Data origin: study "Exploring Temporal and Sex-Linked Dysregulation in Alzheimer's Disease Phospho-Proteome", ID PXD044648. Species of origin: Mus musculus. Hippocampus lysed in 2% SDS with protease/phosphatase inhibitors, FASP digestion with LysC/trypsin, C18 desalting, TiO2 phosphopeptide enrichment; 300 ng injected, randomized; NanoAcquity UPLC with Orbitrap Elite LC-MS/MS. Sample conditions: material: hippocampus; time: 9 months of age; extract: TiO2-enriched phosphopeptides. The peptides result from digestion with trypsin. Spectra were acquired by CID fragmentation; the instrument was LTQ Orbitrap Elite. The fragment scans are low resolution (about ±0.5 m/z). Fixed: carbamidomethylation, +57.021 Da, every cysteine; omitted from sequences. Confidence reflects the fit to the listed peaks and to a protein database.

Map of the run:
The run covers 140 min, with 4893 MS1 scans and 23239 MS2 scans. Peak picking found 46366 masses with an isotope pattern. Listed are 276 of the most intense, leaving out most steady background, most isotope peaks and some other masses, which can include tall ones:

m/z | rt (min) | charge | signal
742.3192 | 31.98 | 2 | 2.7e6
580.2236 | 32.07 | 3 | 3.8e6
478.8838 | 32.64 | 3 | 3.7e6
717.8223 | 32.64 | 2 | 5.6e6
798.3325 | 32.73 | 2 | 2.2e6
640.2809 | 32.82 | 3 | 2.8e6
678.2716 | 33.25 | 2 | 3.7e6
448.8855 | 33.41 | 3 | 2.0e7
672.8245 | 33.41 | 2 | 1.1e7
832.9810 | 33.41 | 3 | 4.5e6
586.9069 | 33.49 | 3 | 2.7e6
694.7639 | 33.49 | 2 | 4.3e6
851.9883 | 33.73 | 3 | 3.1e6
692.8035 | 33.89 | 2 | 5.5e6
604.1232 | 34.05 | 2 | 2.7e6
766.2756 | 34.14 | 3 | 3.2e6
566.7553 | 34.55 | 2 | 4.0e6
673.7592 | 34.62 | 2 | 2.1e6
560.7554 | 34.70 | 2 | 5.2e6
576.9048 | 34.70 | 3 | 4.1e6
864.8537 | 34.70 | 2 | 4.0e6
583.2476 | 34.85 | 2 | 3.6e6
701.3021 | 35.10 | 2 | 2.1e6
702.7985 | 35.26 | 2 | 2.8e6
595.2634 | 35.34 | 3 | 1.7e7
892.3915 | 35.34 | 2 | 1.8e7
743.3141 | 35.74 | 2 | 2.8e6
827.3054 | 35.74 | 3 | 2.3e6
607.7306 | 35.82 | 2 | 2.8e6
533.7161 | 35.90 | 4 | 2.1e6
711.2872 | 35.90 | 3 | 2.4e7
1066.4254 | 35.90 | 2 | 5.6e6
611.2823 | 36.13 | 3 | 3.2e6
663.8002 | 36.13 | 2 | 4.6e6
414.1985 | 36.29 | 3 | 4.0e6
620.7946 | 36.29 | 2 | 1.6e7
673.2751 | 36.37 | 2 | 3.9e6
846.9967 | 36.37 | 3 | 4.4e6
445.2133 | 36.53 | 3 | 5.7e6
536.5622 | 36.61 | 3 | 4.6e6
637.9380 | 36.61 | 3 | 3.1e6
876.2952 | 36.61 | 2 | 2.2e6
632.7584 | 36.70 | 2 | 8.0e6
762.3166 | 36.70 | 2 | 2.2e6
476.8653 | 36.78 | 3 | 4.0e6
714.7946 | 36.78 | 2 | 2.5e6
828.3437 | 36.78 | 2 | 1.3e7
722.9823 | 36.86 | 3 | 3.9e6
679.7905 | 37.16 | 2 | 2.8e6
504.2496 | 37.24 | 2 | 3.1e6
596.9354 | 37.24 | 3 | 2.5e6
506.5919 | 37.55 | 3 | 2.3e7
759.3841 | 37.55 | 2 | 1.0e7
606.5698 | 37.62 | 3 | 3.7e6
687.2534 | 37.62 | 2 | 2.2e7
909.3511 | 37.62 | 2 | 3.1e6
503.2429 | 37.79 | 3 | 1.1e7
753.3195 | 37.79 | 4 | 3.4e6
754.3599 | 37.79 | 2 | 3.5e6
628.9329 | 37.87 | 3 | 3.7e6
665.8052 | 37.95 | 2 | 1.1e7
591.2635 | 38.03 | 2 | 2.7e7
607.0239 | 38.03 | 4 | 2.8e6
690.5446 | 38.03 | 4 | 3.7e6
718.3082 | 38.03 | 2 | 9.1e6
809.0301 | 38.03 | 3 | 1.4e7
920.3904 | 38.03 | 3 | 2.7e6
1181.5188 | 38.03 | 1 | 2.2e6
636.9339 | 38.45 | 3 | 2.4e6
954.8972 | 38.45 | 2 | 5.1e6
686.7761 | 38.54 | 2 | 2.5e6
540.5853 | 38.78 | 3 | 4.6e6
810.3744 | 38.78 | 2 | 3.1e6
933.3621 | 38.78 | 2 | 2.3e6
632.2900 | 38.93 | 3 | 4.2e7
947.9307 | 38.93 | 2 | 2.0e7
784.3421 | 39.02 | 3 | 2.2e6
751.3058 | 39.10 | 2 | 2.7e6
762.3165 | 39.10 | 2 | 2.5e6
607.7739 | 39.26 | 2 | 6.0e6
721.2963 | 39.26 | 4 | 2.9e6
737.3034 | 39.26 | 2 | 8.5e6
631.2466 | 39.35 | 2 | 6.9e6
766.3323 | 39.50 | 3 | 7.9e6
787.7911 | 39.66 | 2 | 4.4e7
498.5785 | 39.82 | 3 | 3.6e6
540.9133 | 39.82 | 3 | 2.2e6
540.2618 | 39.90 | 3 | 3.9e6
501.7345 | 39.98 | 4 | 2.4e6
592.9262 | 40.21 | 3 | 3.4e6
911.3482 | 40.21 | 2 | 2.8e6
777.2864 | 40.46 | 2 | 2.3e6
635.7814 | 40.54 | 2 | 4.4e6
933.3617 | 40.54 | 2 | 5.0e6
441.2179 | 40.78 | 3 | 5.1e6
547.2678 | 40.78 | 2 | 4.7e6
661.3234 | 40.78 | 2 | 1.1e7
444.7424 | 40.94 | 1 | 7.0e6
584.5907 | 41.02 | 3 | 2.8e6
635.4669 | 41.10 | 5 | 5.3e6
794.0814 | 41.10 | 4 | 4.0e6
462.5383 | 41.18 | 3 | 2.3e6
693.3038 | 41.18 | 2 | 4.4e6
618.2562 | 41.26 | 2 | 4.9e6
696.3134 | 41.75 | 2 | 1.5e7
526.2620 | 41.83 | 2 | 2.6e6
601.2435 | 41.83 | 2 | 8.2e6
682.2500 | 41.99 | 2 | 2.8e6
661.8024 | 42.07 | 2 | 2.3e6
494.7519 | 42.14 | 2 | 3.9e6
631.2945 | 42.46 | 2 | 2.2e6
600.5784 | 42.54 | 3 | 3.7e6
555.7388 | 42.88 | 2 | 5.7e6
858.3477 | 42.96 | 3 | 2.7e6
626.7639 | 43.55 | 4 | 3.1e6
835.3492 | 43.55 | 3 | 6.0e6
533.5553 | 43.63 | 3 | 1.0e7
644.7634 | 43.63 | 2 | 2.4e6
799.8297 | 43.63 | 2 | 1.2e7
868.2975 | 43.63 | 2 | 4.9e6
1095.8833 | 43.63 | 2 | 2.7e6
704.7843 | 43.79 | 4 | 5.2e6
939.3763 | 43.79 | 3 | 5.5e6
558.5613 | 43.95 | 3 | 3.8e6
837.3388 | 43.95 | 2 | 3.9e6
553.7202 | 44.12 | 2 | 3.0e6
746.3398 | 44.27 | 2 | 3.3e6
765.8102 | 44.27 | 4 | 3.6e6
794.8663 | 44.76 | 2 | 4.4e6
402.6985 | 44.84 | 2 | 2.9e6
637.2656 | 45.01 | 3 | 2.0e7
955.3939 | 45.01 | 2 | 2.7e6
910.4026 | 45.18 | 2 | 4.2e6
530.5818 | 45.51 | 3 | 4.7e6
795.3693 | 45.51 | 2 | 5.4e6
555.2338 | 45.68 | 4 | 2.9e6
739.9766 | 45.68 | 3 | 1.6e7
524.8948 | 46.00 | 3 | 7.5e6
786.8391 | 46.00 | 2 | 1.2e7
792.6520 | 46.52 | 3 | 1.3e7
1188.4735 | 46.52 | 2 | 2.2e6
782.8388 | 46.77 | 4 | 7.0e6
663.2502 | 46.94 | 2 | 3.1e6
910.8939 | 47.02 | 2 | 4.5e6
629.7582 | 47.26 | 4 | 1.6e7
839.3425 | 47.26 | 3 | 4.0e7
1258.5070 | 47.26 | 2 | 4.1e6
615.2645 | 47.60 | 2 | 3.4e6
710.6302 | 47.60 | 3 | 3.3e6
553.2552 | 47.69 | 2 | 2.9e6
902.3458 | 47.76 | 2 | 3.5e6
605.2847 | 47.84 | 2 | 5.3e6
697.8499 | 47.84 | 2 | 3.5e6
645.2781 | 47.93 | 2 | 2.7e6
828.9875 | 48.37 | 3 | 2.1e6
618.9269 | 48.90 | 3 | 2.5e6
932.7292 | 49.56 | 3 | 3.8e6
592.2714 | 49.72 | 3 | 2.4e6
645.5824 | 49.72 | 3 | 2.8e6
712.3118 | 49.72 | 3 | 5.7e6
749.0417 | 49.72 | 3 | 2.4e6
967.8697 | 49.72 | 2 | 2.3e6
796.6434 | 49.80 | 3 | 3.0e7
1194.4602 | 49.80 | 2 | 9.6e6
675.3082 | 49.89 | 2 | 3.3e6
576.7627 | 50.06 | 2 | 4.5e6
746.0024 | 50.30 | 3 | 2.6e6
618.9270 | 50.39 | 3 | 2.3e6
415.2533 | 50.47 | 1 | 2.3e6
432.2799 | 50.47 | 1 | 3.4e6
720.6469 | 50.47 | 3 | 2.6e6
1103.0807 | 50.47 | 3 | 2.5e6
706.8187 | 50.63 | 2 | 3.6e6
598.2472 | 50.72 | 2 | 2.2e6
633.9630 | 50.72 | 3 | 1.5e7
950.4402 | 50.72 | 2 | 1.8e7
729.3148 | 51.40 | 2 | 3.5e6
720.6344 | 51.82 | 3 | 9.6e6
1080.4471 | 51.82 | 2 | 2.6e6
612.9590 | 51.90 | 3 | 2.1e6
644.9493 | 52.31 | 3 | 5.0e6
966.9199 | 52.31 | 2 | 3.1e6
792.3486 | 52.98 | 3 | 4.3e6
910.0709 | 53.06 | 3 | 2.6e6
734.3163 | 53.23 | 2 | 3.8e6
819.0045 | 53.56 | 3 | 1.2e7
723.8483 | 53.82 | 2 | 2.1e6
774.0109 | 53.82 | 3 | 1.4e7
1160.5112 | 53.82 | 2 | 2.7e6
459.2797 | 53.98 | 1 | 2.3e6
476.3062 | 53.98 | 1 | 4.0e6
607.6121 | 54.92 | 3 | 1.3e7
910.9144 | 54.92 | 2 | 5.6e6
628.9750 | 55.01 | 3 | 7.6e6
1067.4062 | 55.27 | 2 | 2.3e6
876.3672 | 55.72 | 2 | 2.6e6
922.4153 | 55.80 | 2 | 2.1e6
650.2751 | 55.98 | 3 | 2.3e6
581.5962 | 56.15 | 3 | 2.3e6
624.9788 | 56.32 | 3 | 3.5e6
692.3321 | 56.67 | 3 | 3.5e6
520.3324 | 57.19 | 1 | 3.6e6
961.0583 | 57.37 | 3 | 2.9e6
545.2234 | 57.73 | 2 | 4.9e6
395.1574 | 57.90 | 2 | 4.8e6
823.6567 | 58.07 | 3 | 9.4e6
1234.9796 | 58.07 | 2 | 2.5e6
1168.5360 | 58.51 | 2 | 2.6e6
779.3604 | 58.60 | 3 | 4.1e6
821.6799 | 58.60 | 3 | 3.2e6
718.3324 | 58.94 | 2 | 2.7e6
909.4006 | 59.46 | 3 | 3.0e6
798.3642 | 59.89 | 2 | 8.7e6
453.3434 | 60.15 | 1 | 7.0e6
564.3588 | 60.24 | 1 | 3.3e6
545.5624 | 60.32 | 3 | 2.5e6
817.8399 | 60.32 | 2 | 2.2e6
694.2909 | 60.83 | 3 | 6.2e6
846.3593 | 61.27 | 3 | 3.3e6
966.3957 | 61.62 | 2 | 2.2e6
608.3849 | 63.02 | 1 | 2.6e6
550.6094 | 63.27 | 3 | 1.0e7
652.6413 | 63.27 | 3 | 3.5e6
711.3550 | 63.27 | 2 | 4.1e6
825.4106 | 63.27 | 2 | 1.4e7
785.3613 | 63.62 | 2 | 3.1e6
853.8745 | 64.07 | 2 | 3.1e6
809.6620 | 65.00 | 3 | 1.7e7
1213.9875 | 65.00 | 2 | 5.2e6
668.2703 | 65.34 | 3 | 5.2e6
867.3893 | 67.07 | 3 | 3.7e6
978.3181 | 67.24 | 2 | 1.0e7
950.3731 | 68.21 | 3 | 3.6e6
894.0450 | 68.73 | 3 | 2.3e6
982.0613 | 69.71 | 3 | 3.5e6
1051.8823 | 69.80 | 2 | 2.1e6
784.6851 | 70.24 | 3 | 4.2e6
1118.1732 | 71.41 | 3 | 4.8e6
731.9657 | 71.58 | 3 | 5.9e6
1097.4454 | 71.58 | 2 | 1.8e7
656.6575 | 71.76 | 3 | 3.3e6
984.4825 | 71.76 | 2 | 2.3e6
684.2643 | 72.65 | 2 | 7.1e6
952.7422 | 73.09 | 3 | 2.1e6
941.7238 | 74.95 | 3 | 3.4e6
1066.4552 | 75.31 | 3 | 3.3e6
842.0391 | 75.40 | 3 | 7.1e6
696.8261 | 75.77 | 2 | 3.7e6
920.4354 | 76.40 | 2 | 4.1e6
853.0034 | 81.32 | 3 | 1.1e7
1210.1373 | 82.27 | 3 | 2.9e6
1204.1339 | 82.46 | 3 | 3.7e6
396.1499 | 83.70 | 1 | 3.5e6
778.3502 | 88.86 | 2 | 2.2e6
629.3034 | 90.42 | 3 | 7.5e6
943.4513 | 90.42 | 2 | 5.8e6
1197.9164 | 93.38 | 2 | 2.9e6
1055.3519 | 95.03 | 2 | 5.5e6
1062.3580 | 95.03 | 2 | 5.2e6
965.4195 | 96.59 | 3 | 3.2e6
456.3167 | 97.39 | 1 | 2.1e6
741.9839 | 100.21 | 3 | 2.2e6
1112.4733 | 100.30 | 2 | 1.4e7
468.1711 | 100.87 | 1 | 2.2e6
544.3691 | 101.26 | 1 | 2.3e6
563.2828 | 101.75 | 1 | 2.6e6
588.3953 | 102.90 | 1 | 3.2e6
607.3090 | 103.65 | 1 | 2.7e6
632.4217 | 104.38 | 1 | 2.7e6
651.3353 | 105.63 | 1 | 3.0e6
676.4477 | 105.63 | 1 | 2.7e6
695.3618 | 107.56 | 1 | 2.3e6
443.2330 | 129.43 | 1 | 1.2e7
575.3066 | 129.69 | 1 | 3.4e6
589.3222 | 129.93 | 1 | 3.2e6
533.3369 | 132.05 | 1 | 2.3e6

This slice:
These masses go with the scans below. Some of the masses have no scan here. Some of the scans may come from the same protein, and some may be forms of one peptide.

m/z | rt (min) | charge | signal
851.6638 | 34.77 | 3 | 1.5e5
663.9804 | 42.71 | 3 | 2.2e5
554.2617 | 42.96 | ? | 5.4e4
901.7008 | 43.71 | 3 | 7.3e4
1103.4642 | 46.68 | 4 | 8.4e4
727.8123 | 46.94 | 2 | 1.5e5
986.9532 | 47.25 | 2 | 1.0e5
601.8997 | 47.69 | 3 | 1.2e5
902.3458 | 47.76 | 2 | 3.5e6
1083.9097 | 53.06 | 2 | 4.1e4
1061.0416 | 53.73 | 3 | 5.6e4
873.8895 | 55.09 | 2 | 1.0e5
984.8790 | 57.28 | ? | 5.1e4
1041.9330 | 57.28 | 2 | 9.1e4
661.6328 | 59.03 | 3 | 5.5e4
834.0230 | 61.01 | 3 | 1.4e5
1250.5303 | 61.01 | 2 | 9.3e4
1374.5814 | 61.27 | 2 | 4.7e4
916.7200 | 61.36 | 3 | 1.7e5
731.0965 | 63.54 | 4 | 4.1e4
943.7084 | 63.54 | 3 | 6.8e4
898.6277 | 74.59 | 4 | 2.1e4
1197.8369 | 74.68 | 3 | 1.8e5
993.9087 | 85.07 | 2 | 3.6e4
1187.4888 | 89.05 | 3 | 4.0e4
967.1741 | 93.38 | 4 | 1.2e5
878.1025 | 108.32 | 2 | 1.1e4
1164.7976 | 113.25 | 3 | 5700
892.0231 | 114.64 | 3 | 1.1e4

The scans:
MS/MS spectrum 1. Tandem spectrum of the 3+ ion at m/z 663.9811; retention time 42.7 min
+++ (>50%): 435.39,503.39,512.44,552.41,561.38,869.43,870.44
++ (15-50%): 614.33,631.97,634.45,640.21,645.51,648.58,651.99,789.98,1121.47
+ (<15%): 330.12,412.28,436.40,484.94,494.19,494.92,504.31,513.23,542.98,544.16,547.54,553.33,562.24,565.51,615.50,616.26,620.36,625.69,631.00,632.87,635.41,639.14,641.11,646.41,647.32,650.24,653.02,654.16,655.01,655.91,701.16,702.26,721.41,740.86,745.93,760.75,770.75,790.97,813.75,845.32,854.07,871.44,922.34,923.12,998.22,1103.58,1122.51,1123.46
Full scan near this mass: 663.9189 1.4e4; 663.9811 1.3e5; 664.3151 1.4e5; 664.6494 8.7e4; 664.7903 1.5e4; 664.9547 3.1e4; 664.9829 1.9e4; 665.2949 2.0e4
Identified fragments:
869.43	y(9)
435.39	y(9)++
561.38	b(10)++
552.41	b(10)-H2O++
870.44	y(9) isotope
614.33	y(6)
640.21	b(13)-H3PO4++
789.98	b(15)++
1121.47	b(10)
645.51	b(12)++
634.45	y(13)++
412.28	y(4)
1122.51	b(10) isotope
922.34	b(18)++
740.86	b(15)-H3PO4++
484.94	y(10)++
1103.58	b(10)-H2O
Likeliest peptide: RSSQPS[Phospho]PTTVPASDSPPAK
Posterior probability: 0.80
Runners-up: n/a
From: MAP7 domain-containing protein 1 (Map7d1, A2AJI0), if the peptide is right

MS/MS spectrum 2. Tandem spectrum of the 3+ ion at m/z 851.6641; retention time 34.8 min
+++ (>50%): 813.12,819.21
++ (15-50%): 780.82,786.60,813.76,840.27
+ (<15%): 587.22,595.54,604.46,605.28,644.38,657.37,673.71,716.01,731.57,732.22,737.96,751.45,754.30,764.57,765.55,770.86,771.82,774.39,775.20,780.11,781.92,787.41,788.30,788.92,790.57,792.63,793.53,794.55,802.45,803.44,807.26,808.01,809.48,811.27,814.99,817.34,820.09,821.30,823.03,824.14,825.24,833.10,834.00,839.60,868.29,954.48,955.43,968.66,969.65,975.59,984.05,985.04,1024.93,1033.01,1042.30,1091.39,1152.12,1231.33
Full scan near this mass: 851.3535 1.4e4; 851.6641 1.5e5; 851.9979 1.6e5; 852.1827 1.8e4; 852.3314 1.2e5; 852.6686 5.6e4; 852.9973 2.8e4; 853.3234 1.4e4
Identified fragments:
819.21	precursor-H3PO4+++
813.76	y(21)+++
604.46	y(11)++
823.03	y(15)-H3PO4++
770.86	y(20)+++
Likeliest peptide: NEEDEGHS[Phospho]NSS[Phospho]PRHTEAAAAQR
Posterior probability: 0.70
Runners-up: NEEDEGHS[Phospho]NS[Phospho]SPRHTEAAAAQR, probability 0.15; NEEDEGHSNS[Phospho]S[Phospho]PRHTEAAAAQR, probability 0.10
These differ only in where the modification sits.
From: Heterogeneous nuclear ribonucleoprotein D0 (Hnrnpd, Q60668)

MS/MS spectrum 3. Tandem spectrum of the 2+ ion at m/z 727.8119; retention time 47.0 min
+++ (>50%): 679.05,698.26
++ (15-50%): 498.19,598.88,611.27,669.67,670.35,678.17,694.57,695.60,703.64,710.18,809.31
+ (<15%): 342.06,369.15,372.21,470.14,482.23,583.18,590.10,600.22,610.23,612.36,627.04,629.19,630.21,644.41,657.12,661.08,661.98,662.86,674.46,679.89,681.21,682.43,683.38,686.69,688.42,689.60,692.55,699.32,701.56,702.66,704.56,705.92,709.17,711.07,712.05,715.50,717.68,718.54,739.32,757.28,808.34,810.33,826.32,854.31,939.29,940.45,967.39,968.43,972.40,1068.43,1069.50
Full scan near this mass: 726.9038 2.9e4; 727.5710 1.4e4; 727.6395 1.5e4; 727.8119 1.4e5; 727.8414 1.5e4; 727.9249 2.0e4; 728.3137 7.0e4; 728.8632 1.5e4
Identified fragments:
679.05	precursor-H3PO4++
698.26	y(5)
611.27	b(5)-H2O
809.31	y(6)-NH3
498.19	b(4)-H2O
598.88	y(9)++
699.32	y(5) isotope
939.29	y(7)
629.19	b(5)
826.32	y(6)
583.18	y(4)
854.31	b(7)-H2O
810.33	y(6)-NH3 isotope
369.15	b(3)-H2O
967.39	b(8)-H2O
757.28	b(6)
372.21	y(3)-H3PO4
612.36	b(5)-H2O isotope
1068.43	y(8)
600.22	y(5)-H3PO4
470.14	y(3)
681.21	y(5)-NH3
808.34	y(6)-H2O
940.45	y(7) isotope
739.32	b(6)-H2O
1069.50	y(8) isotope
342.06	y(2)
Likeliest peptide: EEQELQDIQS[Phospho]R
Posterior probability: 0.99
Runners-up: n/a
From: Neuronal membrane glycoprotein M6-b (Gpm6b, P35803)

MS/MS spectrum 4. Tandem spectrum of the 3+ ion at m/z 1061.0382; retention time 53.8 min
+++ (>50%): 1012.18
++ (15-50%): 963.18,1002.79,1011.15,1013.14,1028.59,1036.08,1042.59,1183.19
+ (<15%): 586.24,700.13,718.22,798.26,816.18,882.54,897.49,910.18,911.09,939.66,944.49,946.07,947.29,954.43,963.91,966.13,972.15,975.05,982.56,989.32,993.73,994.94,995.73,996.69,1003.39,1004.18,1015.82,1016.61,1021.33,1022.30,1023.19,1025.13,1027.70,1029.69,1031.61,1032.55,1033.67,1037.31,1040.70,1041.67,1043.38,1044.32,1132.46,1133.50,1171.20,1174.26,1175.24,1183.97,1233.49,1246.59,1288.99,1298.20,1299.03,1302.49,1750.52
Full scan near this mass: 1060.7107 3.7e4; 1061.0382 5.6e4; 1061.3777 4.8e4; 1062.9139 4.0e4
Identified fragments:
1183.19	y(21)++ or b(20)++
586.24	y(5)
718.22	b(6)-H3PO4
816.18	b(6)
1233.49	y(11)
1288.99	b(22)-H2O++
1132.46	y(10)
1171.20	b(9)
1302.49	b(10)
1015.82	b(17)-H2O++
882.54	y(16)++
Likeliest peptide: ENS[Phospho]M[Oxidation]EEPEEMDSQDAETTNTTEPMDHS picked at isotope +1
Posterior probability: 0.55
Runners-up: ENS[Phospho]M[Oxidation]EEPEEMDSQ[Deamidated]DAETTNTTEPMDHS, probability 0.20; EN[Deamidated]S[Phospho]M[Oxidation]EEPEEMDSQDAETTNTTEPMDHS, probability 0.05
The 1 Da shift has two readings: isotope or deamidation.
From: Deubiquitinating protein VCPIP1 (Vcpip1, Q8CDG3), if the peptide is right

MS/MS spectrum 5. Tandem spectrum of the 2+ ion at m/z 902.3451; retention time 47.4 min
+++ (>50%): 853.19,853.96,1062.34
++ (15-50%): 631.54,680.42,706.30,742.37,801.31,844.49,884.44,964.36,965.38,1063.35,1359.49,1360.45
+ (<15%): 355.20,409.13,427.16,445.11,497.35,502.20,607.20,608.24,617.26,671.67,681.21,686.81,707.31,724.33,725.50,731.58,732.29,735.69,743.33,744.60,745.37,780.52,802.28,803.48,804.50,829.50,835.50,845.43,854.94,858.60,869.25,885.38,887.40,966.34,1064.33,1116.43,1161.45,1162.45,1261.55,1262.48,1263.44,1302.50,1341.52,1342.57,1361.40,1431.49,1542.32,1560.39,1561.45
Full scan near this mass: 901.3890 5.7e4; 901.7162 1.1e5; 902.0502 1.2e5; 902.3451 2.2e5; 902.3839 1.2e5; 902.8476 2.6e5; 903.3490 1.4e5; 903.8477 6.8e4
Identified fragments:
853.19	precursor-H3PO4++
1062.34	y(8)
680.42	y(11)++
1359.49	y(11)
964.36	y(8)-H3PO4
1360.45	y(11) isotope
742.37	b(7)
801.31	y(7)-H3PO4
965.38	y(8)-H3PO4 isotope
631.54	y(11)-H3PO4++ or y(10)++
1261.55	y(11)-H3PO4
724.33	b(7)-H2O
445.11	b(4)
1561.45	b(13) isotope
1560.39	b(13)
887.40	b(8)-H2O
802.28	y(7)-H3PO4 isotope
743.33	b(7) isotope
502.20	y(4)
617.26	y(5)
1161.45	y(9)
1341.52	y(11)-H2O
1162.45	y(9) isotope
725.50	b(7)-H2O isotope
732.29	y(6)
1431.49	b(12)
427.16	b(4)-H2O
1302.50	b(11)
355.20	y(3)-H2O
Likeliest peptide: EGEEPTVYS[Phospho]DDEEPK
Posterior probability: 0.99
Runners-up: n/a
From: Membrane-associated progesterone receptor component 1 (Pgrmc1, O55022)

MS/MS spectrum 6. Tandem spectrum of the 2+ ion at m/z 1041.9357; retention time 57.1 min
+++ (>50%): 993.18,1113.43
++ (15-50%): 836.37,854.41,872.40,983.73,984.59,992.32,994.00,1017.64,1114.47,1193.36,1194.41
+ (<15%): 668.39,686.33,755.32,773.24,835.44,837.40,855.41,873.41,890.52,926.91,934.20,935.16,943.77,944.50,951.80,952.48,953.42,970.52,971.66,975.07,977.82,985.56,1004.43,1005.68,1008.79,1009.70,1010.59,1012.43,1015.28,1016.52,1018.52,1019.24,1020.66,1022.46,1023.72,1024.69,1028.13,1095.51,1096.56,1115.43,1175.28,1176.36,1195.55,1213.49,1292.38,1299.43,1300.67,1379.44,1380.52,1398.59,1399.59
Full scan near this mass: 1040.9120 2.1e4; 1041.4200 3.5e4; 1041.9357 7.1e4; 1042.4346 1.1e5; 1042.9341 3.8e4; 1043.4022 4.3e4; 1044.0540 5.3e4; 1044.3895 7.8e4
Identified fragments:
993.18	precursor-H3PO4++
1113.43	y(11)
1114.47	y(11) isotope
872.40	b(9)-H3PO4
952.48	b(9)-H2O
1299.43	y(13)
1016.52	y(10)
1398.59	y(14)
1095.51	y(11)-H2O
970.52	b(9)
873.41	b(9)-H3PO4 isotope
971.66	b(9) isotope
773.24	b(8)-H3PO4
953.42	b(9)-H2O isotope
686.33	b(7)-H3PO4
1399.59	y(14) isotope
Likeliest peptide: TSSES[Phospho]IVSVPASSTSGS[Phospho]PSR
Posterior probability: 0.15
Runners-up: T[Phospho]SSESIVSVPASSTSGS[Phospho]PSR, probability 0.10; TS[Phospho]SESIVSVPASSTSGS[Phospho]PSR, probability 0.10; TSS[Phospho]ESIVSVPASSTSGS[Phospho]PSR, probability 0.05
These differ only in where the modification sits.
From: Isoform 4 of Actin-binding LIM protein 2 (Ablim2, Q8BL65-4) (or a close relative), if the peptide is right

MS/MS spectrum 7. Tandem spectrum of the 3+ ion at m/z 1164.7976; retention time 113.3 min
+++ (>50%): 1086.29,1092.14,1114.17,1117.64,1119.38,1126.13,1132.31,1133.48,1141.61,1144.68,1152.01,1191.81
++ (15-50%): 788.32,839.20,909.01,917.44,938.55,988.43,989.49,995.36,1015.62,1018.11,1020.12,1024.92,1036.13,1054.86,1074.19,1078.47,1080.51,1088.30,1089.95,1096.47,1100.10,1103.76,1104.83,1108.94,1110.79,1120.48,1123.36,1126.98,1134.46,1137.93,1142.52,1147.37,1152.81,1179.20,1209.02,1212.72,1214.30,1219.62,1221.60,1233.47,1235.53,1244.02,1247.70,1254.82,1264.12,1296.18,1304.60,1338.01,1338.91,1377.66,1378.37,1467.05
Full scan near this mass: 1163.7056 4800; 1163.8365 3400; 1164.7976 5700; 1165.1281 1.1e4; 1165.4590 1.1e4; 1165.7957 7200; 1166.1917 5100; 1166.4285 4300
Identified fragments:
1132.31	precursor-H3PO4+++
1119.38	y(10)
1114.17	b(19)++
988.43	y(9)
1338.01	y(24)++
1078.47	b(18)++
1244.02	b(21)-H2O++
917.44	y(8)
989.49	y(9) isotope
1054.86	y(19)++
1120.48	y(10) isotope
839.20	y(15)++
788.32	y(7)
1467.05	b(25)++
909.01	b(15)++
Likeliest peptide: [Gln->pyro-Glu]-QQFHS[Phospho]KPADS[Phospho]DSDDDPLEAFMAEVEDQAAR
Posterior probability: 0.40
Runners-up: [Gln->pyro-Glu]-QQFHSKPADS[Phospho]DS[Phospho]DDDPLEAFMAEVEDQAAR, probability 0.25; [Gln->pyro-Glu]-QQFHS[Phospho]KPADSDS[Phospho]DDDPLEAFMAEVEDQAAR, probability 0.25
These differ only in where the modification sits.
From: ATP-dependent RNA helicase DDX42 (Ddx42, Q810A7)

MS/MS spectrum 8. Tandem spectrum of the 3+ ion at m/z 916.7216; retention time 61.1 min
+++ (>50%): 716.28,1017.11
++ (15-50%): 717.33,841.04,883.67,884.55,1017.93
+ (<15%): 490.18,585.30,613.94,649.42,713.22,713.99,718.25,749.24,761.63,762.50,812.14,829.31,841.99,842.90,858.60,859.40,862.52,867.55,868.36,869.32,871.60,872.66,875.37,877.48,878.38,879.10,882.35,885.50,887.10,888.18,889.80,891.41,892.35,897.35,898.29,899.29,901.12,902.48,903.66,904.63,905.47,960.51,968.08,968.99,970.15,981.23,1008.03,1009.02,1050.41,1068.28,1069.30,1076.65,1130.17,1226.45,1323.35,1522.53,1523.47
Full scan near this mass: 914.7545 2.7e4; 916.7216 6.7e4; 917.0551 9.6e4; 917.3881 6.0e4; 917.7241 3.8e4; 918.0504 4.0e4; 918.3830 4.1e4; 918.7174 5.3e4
Identified fragments:
1017.11	b(20)++
716.28	y(6)
841.04	y(16)++
717.33	y(6) isotope
490.18	y(4)
649.42	y(12)++
1008.03	b(20)-H2O++
1068.28	b(10)
968.08	b(20)-H3PO4++
981.23	b(9)
1069.30	b(10) isotope
1226.45	y(11)
1076.65	y(21)++
960.51	b(19)++
1523.47	b(15) isotope
1323.35	b(13)
829.31	y(7)
1522.53	b(15)
Likeliest peptide: DGEQS[Phospho]PSEASPSAQAGPENIPEPMSR
Posterior probability: 0.90
Runners-up: n/a
From: Trafficking protein particle complex subunit 12 (Trappc12, Q8K2L8)

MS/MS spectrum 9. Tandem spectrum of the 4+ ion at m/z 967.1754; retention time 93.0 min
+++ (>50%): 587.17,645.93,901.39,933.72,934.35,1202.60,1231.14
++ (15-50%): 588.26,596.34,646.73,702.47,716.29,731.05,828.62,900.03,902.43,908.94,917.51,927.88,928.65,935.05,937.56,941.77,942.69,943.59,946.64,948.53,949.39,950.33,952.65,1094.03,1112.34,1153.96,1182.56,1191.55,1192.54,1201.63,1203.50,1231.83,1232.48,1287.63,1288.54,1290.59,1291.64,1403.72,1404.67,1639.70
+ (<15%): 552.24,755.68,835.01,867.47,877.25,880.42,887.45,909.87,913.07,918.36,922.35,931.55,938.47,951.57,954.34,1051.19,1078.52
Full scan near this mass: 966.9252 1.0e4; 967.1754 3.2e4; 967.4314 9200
Identified fragments:
1231.14	y(21)++
1202.60	y(20)++
587.17	y(5)
645.93	b(12)++
901.39	b(17)++
596.34	b(11)++
1287.63	y(22)++
731.05	b(14)++
702.47	b(13)++
1290.59	b(12)
949.39	b(18)++
1191.55	b(11)
1291.64	b(12) isotope
588.26	y(5) isotope
1192.54	b(11) isotope
1403.72	b(13)
716.29	y(6)
1404.67	b(13) isotope
1153.96	y(19)++
1078.52	b(10)
552.24	b(5)
Likeliest peptide: VPELLGPEDQLVLGPDQPEDEVGES[Phospho]S[Phospho]EEEPVESR picked at isotope +2
Posterior probability: 0.85
Runners-up: n/a
From: Caveolae-associated protein 3 (Cavin3, Q91VJ2)

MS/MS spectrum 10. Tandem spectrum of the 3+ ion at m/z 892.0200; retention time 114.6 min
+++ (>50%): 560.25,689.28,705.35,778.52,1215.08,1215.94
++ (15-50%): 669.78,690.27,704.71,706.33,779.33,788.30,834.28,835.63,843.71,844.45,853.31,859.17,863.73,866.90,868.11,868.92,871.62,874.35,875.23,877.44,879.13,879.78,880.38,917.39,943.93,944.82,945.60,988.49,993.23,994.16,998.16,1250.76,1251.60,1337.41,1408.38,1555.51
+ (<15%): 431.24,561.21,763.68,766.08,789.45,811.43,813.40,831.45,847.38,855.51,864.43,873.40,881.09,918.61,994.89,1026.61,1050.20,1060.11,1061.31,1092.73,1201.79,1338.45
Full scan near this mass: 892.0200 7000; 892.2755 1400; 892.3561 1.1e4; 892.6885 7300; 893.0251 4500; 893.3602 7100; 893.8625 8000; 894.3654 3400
Identified fragments:
1215.08	b(22)++
689.28	y(6)
778.52	b(14)++
560.25	y(5)
1250.76	b(23)++
879.13	b(16)++
843.71	b(15)++
943.93	b(17)++
917.39	y(8)
993.23	b(18)++
788.30	y(7)
690.27	y(6) isotope
988.49	y(9)
704.71	b(13)++
1555.51	b(14)
998.16	b(9)
1337.41	b(12)
1408.38	b(13)
1201.79	b(23)-H3PO4++
1338.45	b(12) isotope
789.45	y(7) isotope
561.21	y(5) isotope
Likeliest peptide: PADS[Phospho]DSDDDPLEAFMAEVEDQAAR
Posterior probability: 0.45
Runners-up: PADSDS[Phospho]DDDPLEAFMAEVEDQAAR, probability 0.40
These differ only in where the modification sits.
From: ATP-dependent RNA helicase DDX42 (Ddx42, Q810A7)

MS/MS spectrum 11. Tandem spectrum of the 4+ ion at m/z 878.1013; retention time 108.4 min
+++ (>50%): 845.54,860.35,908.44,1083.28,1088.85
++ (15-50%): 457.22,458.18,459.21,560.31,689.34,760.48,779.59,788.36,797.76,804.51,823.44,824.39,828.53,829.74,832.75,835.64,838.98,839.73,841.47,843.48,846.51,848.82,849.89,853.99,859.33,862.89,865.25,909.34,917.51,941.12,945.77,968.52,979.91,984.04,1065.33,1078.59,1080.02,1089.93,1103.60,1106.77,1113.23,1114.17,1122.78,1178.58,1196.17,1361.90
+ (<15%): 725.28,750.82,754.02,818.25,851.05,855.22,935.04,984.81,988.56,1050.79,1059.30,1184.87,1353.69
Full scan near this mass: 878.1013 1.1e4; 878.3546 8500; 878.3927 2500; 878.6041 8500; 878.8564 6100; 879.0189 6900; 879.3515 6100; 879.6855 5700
Identified fragments:
1088.85	b(28)+++
689.34	y(6)
853.99	precursor-H3PO4++++
917.51	y(8) or b(15)++
1196.17	b(20)++
797.76	b(20)+++
838.98	y(15)++
788.36	y(7)
560.31	y(5)
865.25	b(22)+++
1122.78	b(19)++
1065.33	b(27)+++
1361.90	b(23)++ or b(24)-H3PO4++
1103.60	y(20)-H3PO4++
988.56	y(9)
Likeliest peptide: QQFHSKPADS[Phospho]DS[Phospho]DDDPLEAFMAEVEDQAAR
Posterior probability: 0.35
Runners-up: QQFHS[Phospho]KPADS[Phospho]DSDDDPLEAFMAEVEDQAAR, probability 0.25; QQFHS[Phospho]KPADSDS[Phospho]DDDPLEAFMAEVEDQAAR, probability 0.25
These differ only in where the modification sits.
From: ATP-dependent RNA helicase DDX42 (Ddx42, Q810A7)

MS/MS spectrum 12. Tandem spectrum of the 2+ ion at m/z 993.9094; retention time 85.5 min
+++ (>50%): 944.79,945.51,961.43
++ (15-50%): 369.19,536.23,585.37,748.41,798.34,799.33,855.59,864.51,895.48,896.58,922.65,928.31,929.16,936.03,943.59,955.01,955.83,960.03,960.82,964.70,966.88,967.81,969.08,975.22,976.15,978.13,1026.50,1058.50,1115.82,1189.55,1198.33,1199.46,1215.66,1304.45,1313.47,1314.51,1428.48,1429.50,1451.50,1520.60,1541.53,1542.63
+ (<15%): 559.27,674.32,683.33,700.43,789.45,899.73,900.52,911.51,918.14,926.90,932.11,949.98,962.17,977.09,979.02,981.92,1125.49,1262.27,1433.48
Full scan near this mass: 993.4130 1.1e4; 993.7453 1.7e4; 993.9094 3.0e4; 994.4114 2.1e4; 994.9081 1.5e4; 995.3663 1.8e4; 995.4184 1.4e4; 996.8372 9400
Identified fragments:
944.79	precursor-H3PO4++
961.43	b(9)
1428.48	y(12)
864.51	y(14)++
1313.47	y(11)
1198.33	y(10)
536.23	y(4)
943.59	y(16)++
1026.50	y(8)
1304.45	b(12)
585.37	y(5)-H3PO4
1429.50	y(12) isotope
1520.60	b(14)-H3PO4
798.34	y(6)
1541.53	y(13)
369.19	y(3)
1189.55	b(11)
1314.51	y(11) isotope
1451.50	b(13)
1199.46	y(10) isotope
1542.63	y(13) isotope
683.33	y(5)
674.32	b(6)
911.51	y(7)
559.27	b(5)
789.45	b(7)
1433.48	b(13)-H2O
Likeliest peptide: TSAWLDDGDDLDFS[Phospho]PPR
Posterior probability: 0.99
Runners-up: n/a
From: Rho GTPase-activating protein 33 (Arhgap33, Q80YF9)

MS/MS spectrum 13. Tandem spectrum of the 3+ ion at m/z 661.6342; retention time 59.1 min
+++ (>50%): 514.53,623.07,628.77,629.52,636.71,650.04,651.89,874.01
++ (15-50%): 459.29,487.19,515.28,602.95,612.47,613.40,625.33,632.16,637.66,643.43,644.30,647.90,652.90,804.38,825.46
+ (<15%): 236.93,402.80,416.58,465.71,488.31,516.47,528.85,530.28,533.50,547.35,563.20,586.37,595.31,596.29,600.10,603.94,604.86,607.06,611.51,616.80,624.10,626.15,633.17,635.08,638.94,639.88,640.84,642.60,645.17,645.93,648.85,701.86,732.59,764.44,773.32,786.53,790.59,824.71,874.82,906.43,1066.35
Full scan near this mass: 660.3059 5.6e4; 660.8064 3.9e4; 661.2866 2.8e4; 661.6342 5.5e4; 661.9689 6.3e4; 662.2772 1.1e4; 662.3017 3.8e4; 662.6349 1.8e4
Identified fragments:
874.01	y(15)++
487.19	y(4)
643.43	b(12)-H3PO4++
459.29	y(8)++
625.33	y(11)++
804.38	y(7)
786.53	y(7)-H2O
402.80	y(7)++
488.31	y(4) isotope
790.59	y(14)++
236.93	b(2)
1066.35	b(9)
Likeliest peptide: VHS[Phospho]DSETDDIGFIPSKR
Posterior probability: 0.75
Runners-up: VHSDS[Phospho]ETDDIGFIPSKR, probability 0.20
These differ only in where the modification sits.
From: Disks large homolog 4 (Dlg4, Q62108)

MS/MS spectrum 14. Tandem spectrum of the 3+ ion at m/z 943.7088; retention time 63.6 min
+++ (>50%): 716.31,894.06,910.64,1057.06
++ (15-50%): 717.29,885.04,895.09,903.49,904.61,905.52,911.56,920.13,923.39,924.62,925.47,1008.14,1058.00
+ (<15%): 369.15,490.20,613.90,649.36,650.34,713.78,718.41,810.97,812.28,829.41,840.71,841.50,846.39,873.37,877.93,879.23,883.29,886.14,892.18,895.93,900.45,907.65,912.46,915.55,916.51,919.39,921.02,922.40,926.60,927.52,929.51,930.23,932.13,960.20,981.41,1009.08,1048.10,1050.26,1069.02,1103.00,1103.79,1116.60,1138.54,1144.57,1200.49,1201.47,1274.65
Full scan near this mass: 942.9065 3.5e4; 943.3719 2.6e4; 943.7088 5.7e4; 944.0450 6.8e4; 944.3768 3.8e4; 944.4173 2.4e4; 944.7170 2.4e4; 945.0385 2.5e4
Identified fragments:
910.64	precursor-H3PO4+++
1057.06	b(20)++
716.31	y(6)
924.62	y(17)++
1008.14	b(20)-H3PO4++
915.55	y(17)-H2O++
649.36	y(12)++
713.78	y(13)++
960.20	y(18)++
1116.60	y(21)++
490.20	y(4)
812.28	b(8)-H3PO4
613.90	y(11)++
892.18	b(8)-H2O
1050.26	b(10)-H3PO4
981.41	b(9)
883.29	b(9)-H3PO4
829.41	y(7)
Likeliest peptide: DGEQS[Phospho]PSEAS[Phospho]PSAQAGPENIPEPMSR picked at isotope +1
Posterior probability: 0.80
Runners-up: DGEQS[Phospho]PSEASPS[Phospho]AQAGPENIPEPMSR picked at isotope +1, probability 0.05
These differ only in where the modification sits.
From: Trafficking protein particle complex subunit 12 (Trappc12, Q8K2L8)

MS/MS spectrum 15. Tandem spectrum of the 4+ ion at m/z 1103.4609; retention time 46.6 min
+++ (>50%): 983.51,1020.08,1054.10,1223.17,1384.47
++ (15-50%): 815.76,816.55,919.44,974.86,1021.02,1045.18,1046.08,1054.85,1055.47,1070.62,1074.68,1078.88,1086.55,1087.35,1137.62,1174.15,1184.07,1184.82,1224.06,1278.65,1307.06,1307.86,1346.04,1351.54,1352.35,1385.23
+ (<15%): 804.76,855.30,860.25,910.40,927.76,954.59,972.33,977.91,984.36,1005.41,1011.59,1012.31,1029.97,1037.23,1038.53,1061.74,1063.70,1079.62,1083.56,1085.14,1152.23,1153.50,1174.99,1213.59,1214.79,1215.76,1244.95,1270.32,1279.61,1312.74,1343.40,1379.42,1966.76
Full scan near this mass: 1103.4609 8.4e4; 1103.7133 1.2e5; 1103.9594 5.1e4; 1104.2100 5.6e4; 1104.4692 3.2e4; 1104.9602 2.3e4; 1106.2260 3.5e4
Identified fragments:
1223.17	y(22)++
983.51	b(16)++
1078.88	precursor-H3PO4++++
1184.82	y(31)+++
919.44	b(15)++
1137.62	b(19)-H3PO4++
1351.54	y(24)++
1029.97	y(27)+++
1083.56	y(10)
1011.59	y(19)-H2O++
855.30	b(14)++
954.59	y(9)
860.25	b(7)
Likeliest peptide: MQVDQEEPHTEEQQQQPQT[Phospho]PAEN[Deamidated]KAESEEM[Oxidation]ETSQAGSK
Posterior probability: 0.40
Runners-up: MQVDQEEPHTEEQQQQPQT[Phospho]PAENKAESEEM[Oxidation]ETSQAGSK picked at isotope +1, probability 0.35; MQVDQEEPHTEEQQQQPQ[Deamidated]T[Phospho]PAENKAESEEM[Oxidation]ETSQAGSK, probability 0.05
The 1 Da shift has two readings: isotope or deamidation.
From: Heat shock 70 kDa protein 4 (Hspa4, Q61316), if the peptide is right

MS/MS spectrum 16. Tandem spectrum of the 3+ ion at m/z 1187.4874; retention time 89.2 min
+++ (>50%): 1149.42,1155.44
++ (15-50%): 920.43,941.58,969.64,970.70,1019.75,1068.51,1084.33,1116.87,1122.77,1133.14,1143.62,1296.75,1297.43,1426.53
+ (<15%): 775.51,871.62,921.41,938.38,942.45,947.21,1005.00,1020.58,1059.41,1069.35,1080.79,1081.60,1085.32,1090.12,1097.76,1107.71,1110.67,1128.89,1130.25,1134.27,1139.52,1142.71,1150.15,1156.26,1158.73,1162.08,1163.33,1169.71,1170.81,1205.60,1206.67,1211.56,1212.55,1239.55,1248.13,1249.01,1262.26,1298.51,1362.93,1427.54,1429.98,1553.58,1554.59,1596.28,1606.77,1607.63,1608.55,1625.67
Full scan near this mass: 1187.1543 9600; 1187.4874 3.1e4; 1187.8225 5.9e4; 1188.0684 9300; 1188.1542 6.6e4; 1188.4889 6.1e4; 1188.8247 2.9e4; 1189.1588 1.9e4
Identified fragments:
1068.51	y(19)++
1084.33	y(20)-H3PO4++
969.64	y(17)++ or b(8)
1133.14	y(20)++
941.58	y(9) or a(8)
1296.75	b(12) or y(24)++
1205.60	y(11)
1107.71	y(11)-H3PO4
1606.77	b(15)-NH3
871.62	b(8)-H3PO4
1553.58	y(13)
1607.63	b(15)-NH3 isotope
1596.28	y(30)-H3PO4++
Likeliest peptide: RDTSS[Phospho]NDINGGVEPTPSTVS[Phospho]T[Phospho]PS[Phospho]PSADLLGLR
Posterior probability: 0.30
Runners-up: RDTS[Phospho]SNDINGGVEPTPSTVS[Phospho]T[Phospho]PS[Phospho]PSADLLGLR, probability 0.30; RDT[Phospho]SSNDINGGVEPTPSTVS[Phospho]T[Phospho]PS[Phospho]PSADLLGLR, probability 0.10; RDT[Phospho]SSNDINGGVEPT[Phospho]PSTVST[Phospho]PS[Phospho]PSADLLGLR, probability 0.05
These differ only in where the modification sits.
From: AP-2 complex subunit alpha-1 (Ap2a1, P17426), if the peptide is right

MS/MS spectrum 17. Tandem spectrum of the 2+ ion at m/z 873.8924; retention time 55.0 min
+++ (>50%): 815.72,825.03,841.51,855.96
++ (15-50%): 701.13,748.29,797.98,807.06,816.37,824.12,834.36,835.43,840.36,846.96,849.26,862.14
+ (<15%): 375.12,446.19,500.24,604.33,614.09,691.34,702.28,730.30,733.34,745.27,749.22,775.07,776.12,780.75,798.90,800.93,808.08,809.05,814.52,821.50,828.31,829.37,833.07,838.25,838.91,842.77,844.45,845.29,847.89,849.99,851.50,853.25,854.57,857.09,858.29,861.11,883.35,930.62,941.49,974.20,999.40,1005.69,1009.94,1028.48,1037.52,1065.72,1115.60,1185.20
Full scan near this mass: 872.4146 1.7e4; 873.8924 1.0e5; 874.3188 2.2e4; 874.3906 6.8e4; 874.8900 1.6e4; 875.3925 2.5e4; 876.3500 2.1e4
Identified fragments:
825.03	precursor-H3PO4++
748.29	y(8)
701.13	b(6)-H2O
375.12	y(3)
446.19	y(4)
614.09	b(5)-H2O
999.40	b(8)
1028.48	y(10)
745.27	y(14)++
844.45	y(9)-NH3
730.30	y(8)-H2O
604.33	y(6)
500.24	b(4)-H2O
749.22	y(8) isotope
Likeliest peptide: EQLM[Oxidation]NSS[Phospho]LGSGTASLR
Posterior probability: 0.90
Runners-up: n/a
From: Disks large homolog 4 (Dlg4, Q62108)

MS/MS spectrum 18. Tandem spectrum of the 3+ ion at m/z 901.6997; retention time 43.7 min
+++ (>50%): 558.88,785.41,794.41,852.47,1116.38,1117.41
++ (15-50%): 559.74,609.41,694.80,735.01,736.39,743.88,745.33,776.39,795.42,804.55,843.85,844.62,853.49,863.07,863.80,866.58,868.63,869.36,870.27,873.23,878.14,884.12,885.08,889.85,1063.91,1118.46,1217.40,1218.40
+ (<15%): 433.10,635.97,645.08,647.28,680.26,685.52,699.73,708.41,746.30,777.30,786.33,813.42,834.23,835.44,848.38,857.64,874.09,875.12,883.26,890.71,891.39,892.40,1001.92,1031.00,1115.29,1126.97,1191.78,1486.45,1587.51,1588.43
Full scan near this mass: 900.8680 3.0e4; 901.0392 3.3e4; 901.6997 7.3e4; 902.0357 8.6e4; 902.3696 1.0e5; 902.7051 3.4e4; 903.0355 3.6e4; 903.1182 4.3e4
Identified fragments:
1116.38	y(9)
558.88	y(9)++
785.41	b(16)-H2O++
794.41	b(16)++
1117.41	y(9) isotope
1217.40	y(10)
609.41	y(10)++
745.33	b(16)-H3PO4++
869.36	precursor-H3PO4+++
743.88	b(15)++
694.80	b(15)-H3PO4++
1218.40	y(10) isotope
776.39	y(6)
1587.51	b(16)
433.10	y(3)
1126.97	b(22)-H2O++
708.41	b(14)++
1588.43	b(16) isotope
680.26	y(12)++
777.30	y(6) isotope
1486.45	b(15)
647.28	y(5)
891.39	y(7)
Likeliest peptide: SADAGS[Phospho]QKDSDDSAATPQDETIEER
Posterior probability: 0.45
Runners-up: S[Phospho]ADAGSQKDSDDSAATPQDETIEER, probability 0.30; SADAGSQKDS[Phospho]DDSAATPQDETIEER, probability 0.10; SADAGSQKDSDDS[Phospho]AATPQDETIEER, probability 0.05
These differ only in where the modification sits.
From: Triple functional domain protein (Trio, Q0KL02)

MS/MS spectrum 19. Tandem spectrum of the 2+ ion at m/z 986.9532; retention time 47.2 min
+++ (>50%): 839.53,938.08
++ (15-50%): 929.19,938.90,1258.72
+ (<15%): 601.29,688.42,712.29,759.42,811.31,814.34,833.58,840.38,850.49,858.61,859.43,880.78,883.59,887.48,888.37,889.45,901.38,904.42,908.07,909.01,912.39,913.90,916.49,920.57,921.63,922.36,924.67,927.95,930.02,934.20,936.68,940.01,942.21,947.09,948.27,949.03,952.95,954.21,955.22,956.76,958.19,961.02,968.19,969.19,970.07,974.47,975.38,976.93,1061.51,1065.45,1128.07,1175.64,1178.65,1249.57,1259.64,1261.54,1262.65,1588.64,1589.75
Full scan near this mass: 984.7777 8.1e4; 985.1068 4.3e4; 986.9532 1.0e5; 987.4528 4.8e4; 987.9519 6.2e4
Identified fragments:
938.08	precursor-H3PO4++
1061.51	y(11)
1261.54	y(13)
712.29	b(6)
688.42	y(7)
912.39	b(8)
1589.75	y(16)-H3PO4 isotope
1588.64	y(16)-H3PO4
974.47	y(10)
759.42	y(8)
901.38	b(9)-H3PO4
1262.65	y(13) isotope
975.38	y(10) isotope
601.29	y(6)
814.34	b(8)-H3PO4
887.48	y(9)
Likeliest peptide: SAKS[Phospho]EESLSSQASGAGLQR
Posterior probability: 0.65
Runners-up: S[Phospho]AKSEESLSSQASGAGLQR, probability 0.30
These differ only in where the modification sits.
From: Rho GTPase-activating protein 33 (Arhgap33, Q80YF9)

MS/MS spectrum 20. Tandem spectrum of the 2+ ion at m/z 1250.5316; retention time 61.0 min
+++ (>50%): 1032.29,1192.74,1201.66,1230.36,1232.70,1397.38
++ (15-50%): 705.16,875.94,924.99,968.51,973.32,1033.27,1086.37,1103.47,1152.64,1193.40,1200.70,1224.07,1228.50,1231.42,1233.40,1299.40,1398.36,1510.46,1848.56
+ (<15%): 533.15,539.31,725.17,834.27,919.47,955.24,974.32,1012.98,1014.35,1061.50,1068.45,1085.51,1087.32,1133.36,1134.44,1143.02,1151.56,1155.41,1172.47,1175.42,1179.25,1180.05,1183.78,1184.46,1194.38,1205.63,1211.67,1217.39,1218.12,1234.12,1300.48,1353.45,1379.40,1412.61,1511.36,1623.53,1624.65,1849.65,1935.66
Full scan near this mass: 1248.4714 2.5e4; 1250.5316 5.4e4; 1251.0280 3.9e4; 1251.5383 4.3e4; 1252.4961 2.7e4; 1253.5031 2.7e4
Identified fragments:
1201.66	precursor-H3PO4++
1397.38	y(12)
1032.29	y(9)
1230.36	y(11)
1398.36	y(12) isotope
924.99	y(16)++
1231.42	y(11) isotope
973.32	b(9)-NH3
1086.37	b(10)-NH3
968.51	y(17)++
705.16	y(6)
875.94	y(16)-H3PO4++
1510.46	y(13)
1848.56	y(16)
1033.27	y(9) isotope
1299.40	y(12)-H3PO4
1103.47	b(10)
1624.65	y(14) isotope
1061.50	y(19)++
1623.53	y(14)
1379.40	y(12)-H2O
1412.61	y(13)-H3PO4
1133.36	y(10)
1085.51	b(10)-H2O
919.47	y(17)-H3PO4++
1143.02	y(20)++
1849.65	y(16) isotope
1300.48	y(12)-H3PO4 isotope
974.32	b(9)-NH3 isotope
1172.47	b(11)-H3PO4
1087.32	b(10)-NH3 isotope
1134.44	y(10) isotope
1511.36	y(13) isotope
1014.35	y(9)-H2O
834.27	y(7)
1935.66	y(17)
533.15	y(4)
Likeliest peptide: QSYGESPQLLS[Phospho]PTPTEGDQDDR
Posterior probability: 0.98
Runners-up: n/a
From: Isoform 4 of Actin-binding LIM protein 2 (Ablim2, Q8BL65-4) (or a close relative)

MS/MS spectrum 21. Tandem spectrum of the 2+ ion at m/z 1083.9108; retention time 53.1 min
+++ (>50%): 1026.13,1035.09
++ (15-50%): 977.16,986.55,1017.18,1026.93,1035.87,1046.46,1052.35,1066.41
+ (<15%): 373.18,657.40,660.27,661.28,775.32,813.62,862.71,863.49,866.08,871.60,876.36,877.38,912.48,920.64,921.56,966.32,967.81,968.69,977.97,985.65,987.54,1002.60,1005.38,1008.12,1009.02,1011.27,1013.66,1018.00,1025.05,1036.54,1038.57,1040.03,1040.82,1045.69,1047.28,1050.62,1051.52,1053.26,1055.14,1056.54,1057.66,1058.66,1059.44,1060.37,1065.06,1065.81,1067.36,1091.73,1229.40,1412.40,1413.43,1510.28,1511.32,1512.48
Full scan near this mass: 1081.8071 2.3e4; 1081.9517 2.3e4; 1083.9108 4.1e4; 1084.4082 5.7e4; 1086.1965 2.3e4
Identified fragments:
1035.09	precursor-H3PO4++
876.36	y(8)
660.27	y(6)
657.40	b(6)
775.32	y(7)
661.28	y(6) isotope
1412.40	y(13)-H3PO4
373.18	y(3)
1229.40	y(11)
1413.43	y(13)-H3PO4 isotope
877.38	y(8) isotope
1005.38	y(9)
Likeliest peptide: EVVDTLS[Phospho]NGS[Phospho]ETDGDDTPR
Posterior probability: 0.85
Runners-up: EVVDT[Phospho]LSNGS[Phospho]ETDGDDTPR, probability 0.05
These differ only in where the modification sits.
From: Trafficking protein particle complex subunit 12 (Trappc12, Q8K2L8)

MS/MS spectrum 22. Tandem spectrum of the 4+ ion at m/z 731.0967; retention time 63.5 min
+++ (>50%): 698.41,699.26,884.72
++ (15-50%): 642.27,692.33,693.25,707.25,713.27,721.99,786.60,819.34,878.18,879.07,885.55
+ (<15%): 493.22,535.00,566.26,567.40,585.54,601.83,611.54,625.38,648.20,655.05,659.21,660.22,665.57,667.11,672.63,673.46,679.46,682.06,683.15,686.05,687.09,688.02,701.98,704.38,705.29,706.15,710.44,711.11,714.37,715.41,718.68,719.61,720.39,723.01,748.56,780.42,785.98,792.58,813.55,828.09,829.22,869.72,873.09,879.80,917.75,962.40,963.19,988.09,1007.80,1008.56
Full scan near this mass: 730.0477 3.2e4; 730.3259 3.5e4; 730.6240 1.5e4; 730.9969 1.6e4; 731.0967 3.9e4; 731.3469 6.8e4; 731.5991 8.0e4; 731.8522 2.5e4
Identified fragments:
884.72	y(24)+++
692.33	b(13)++
819.34	y(22)+++
713.27	y(13)++
878.18	y(16)++ or b(16)++
672.63	y(18)+++
710.44	y(19)+++
566.26	b(6)
748.56	y(20)+++
567.40	b(6) isotope
679.46	b(7)
Likeliest peptide: GNVPVVLNNPYSENEQSPASGKQS[Phospho]PTK
Posterior probability: 0.45
Runners-up: GNVPVVLNNPYSENEQS[Phospho]PASGKQSPTK, probability 0.35; GNVPVVLNNPYSENEQSPAS[Phospho]GKQSPTK, probability 0.05
These differ only in where the modification sits.
From: Nitric oxide synthase 1 (Nos1, Q9Z0J4)

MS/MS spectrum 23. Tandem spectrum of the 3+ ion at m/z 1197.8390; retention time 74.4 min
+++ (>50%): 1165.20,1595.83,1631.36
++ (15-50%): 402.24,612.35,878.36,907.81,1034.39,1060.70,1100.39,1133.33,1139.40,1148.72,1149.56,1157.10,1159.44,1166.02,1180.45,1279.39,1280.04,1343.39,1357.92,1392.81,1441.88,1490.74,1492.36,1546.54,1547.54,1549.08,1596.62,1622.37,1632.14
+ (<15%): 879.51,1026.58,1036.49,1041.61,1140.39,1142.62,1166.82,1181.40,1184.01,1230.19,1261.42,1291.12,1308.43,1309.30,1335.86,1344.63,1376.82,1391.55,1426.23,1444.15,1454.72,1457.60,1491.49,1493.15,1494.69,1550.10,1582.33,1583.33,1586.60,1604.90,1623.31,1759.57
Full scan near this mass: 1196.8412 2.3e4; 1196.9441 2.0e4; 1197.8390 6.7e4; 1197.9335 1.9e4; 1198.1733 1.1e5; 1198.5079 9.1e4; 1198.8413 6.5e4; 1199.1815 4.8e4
Identified fragments:
1165.20	precursor-H3PO4+++
1595.83	b(28)++
1631.36	b(29)++
1357.92	y(24)++
1133.33	b(11)
1492.36	y(27)++
1060.70	b(19)++
612.35	y(6)
878.36	b(8)
1546.54	b(28)-H3PO4++
1279.39	y(22)++
1490.74	b(26)++
1343.39	y(12)
907.81	y(16)++
1034.39	b(10)
402.24	y(4)
1180.45	y(11)
1549.08	y(28)++
1261.42	b(12)
879.51	b(8) isotope
1582.33	b(29)-H3PO4++
1230.19	y(21)++
1181.40	y(11) isotope
1586.60	b(28)-H2O++
Likeliest peptide: YMAENPTAGVVQEEEEDNLEYDS[Phospho]DGNPIAPSK
Posterior probability: 0.85
Runners-up: YMAENPTAGVVQEEEEDNLEY[Phospho]DSDGNPIAPSK, probability 0.05
These differ only in where the modification sits.
From: ATP-dependent RNA helicase DDX42 (Ddx42, Q810A7)

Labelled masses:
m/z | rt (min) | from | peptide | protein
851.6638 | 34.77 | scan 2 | NEEDEGHS[Phospho]NSS[Phospho]PRHTEAAAAQR (site uncertain) | Hnrnpd
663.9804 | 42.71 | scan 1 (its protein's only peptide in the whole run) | RSSQPS[Phospho]PTTVPASDSPPAK (uncertain) | Map7d1, if the peptide is right (rests on one peptide)
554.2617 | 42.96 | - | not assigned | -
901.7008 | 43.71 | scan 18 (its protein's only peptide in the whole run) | SADAGS[Phospho]QKDSDDSAATPQDETIEER (site uncertain) | Trio (rests on one peptide)
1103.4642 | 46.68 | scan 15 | MQVDQEEPHTEEQQQQPQT[Phospho]PAEN[Deamidated]KAESEEM[Oxidation]ETSQAGSK (only a guess) | Hspa4, if the peptide is right
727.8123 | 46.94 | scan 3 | EEQELQDIQS[Phospho]R | Gpm6b
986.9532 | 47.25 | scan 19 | SAKS[Phospho]EESLSSQASGAGLQR (site uncertain) | Arhgap33
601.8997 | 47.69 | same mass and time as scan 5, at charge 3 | EGEEPTVYS[Phospho]DDEEPK | Pgrmc1
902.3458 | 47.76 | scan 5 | EGEEPTVYS[Phospho]DDEEPK | Pgrmc1
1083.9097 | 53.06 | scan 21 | EVVDTLS[Phospho]NGS[Phospho]ETDGDDTPR (site uncertain) | Trappc12
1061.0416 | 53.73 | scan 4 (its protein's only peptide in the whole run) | ENS[Phospho]M[Oxidation]EEPEEMDSQDAETTNTTEPMDHS picked at isotope +1 (uncertain) | Vcpip1, if the peptide is right (rests on one peptide)
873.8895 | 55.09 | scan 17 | EQLM[Oxidation]NSS[Phospho]LGSGTASLR | Dlg4
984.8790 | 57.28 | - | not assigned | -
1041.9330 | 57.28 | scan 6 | TSSES[Phospho]IVSVPASSTSGS[Phospho]PSR (only a guess) | Ablim2 (or a close relative), if the peptide is right
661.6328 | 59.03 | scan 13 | VHS[Phospho]DSETDDIGFIPSKR (site uncertain) | Dlg4
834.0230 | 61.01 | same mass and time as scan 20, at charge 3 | QSYGESPQLLS[Phospho]PTPTEGDQDDR | Ablim2 (or a close relative)
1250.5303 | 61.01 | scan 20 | QSYGESPQLLS[Phospho]PTPTEGDQDDR | Ablim2 (or a close relative)
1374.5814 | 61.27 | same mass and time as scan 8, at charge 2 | DGEQS[Phospho]PSEASPSAQAGPENIPEPMSR | Trappc12
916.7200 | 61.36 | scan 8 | DGEQS[Phospho]PSEASPSAQAGPENIPEPMSR | Trappc12
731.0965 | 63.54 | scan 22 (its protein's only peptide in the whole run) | GNVPVVLNNPYSENEQSPASGKQS[Phospho]PTK (site uncertain) | Nos1 (rests on one peptide)
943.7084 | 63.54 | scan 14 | DGEQS[Phospho]PSEAS[Phospho]PSAQAGPENIPEPMSR picked at isotope +1 (site uncertain) | Trappc12
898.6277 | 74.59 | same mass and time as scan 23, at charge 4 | YMAENPTAGVVQEEEEDNLEYDS[Phospho]DGNPIAPSK (site uncertain) | Ddx42
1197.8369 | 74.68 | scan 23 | YMAENPTAGVVQEEEEDNLEYDS[Phospho]DGNPIAPSK (site uncertain) | Ddx42
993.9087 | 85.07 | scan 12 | TSAWLDDGDDLDFS[Phospho]PPR | Arhgap33
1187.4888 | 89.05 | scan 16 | RDTSS[Phospho]NDINGGVEPTPSTVS[Phospho]T[Phospho]PS[Phospho]PSADLLGLR (only a guess) | Ap2a1, if the peptide is right
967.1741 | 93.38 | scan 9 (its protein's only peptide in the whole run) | VPELLGPEDQLVLGPDQPEDEVGES[Phospho]S[Phospho]EEEPVESR picked at isotope +2 | Cavin3 (rests on one peptide)
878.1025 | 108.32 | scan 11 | QQFHSKPADS[Phospho]DS[Phospho]DDDPLEAFMAEVEDQAAR (site uncertain) | Ddx42
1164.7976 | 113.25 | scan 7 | [Gln->pyro-Glu]-QQFHS[Phospho]KPADS[Phospho]DSDDDPLEAFMAEVEDQAAR (site uncertain) | Ddx42
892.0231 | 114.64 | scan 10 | PADS[Phospho]DSDDDPLEAFMAEVEDQAAR (site uncertain) | Ddx42

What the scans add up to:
- Scans 7, 10, 11 and 23: 3 peptides of ATP-dependent RNA helicase DDX42 (Ddx42, Q810A7). These scans cover residues 100-129 and 163-194 of its 929 residues.
- Scans 8, 14 and 21: 2 peptides of Trafficking protein particle complex subunit 12 (Trappc12, Q8K2L8). These scans cover residues 6-31 and 119-137 of its 797 residues.
- Scans 12 and 19: 2 peptides of Rho GTPase-activating protein 33 (Arhgap33, Q80YF9). These scans cover residues 657-675 and 736-752 of its 1305 residues.
- Scans 13 and 17: 2 peptides of Disks large homolog 4 (Dlg4, Q62108). These scans cover residues 409-424 and 476-492 of its 724 residues.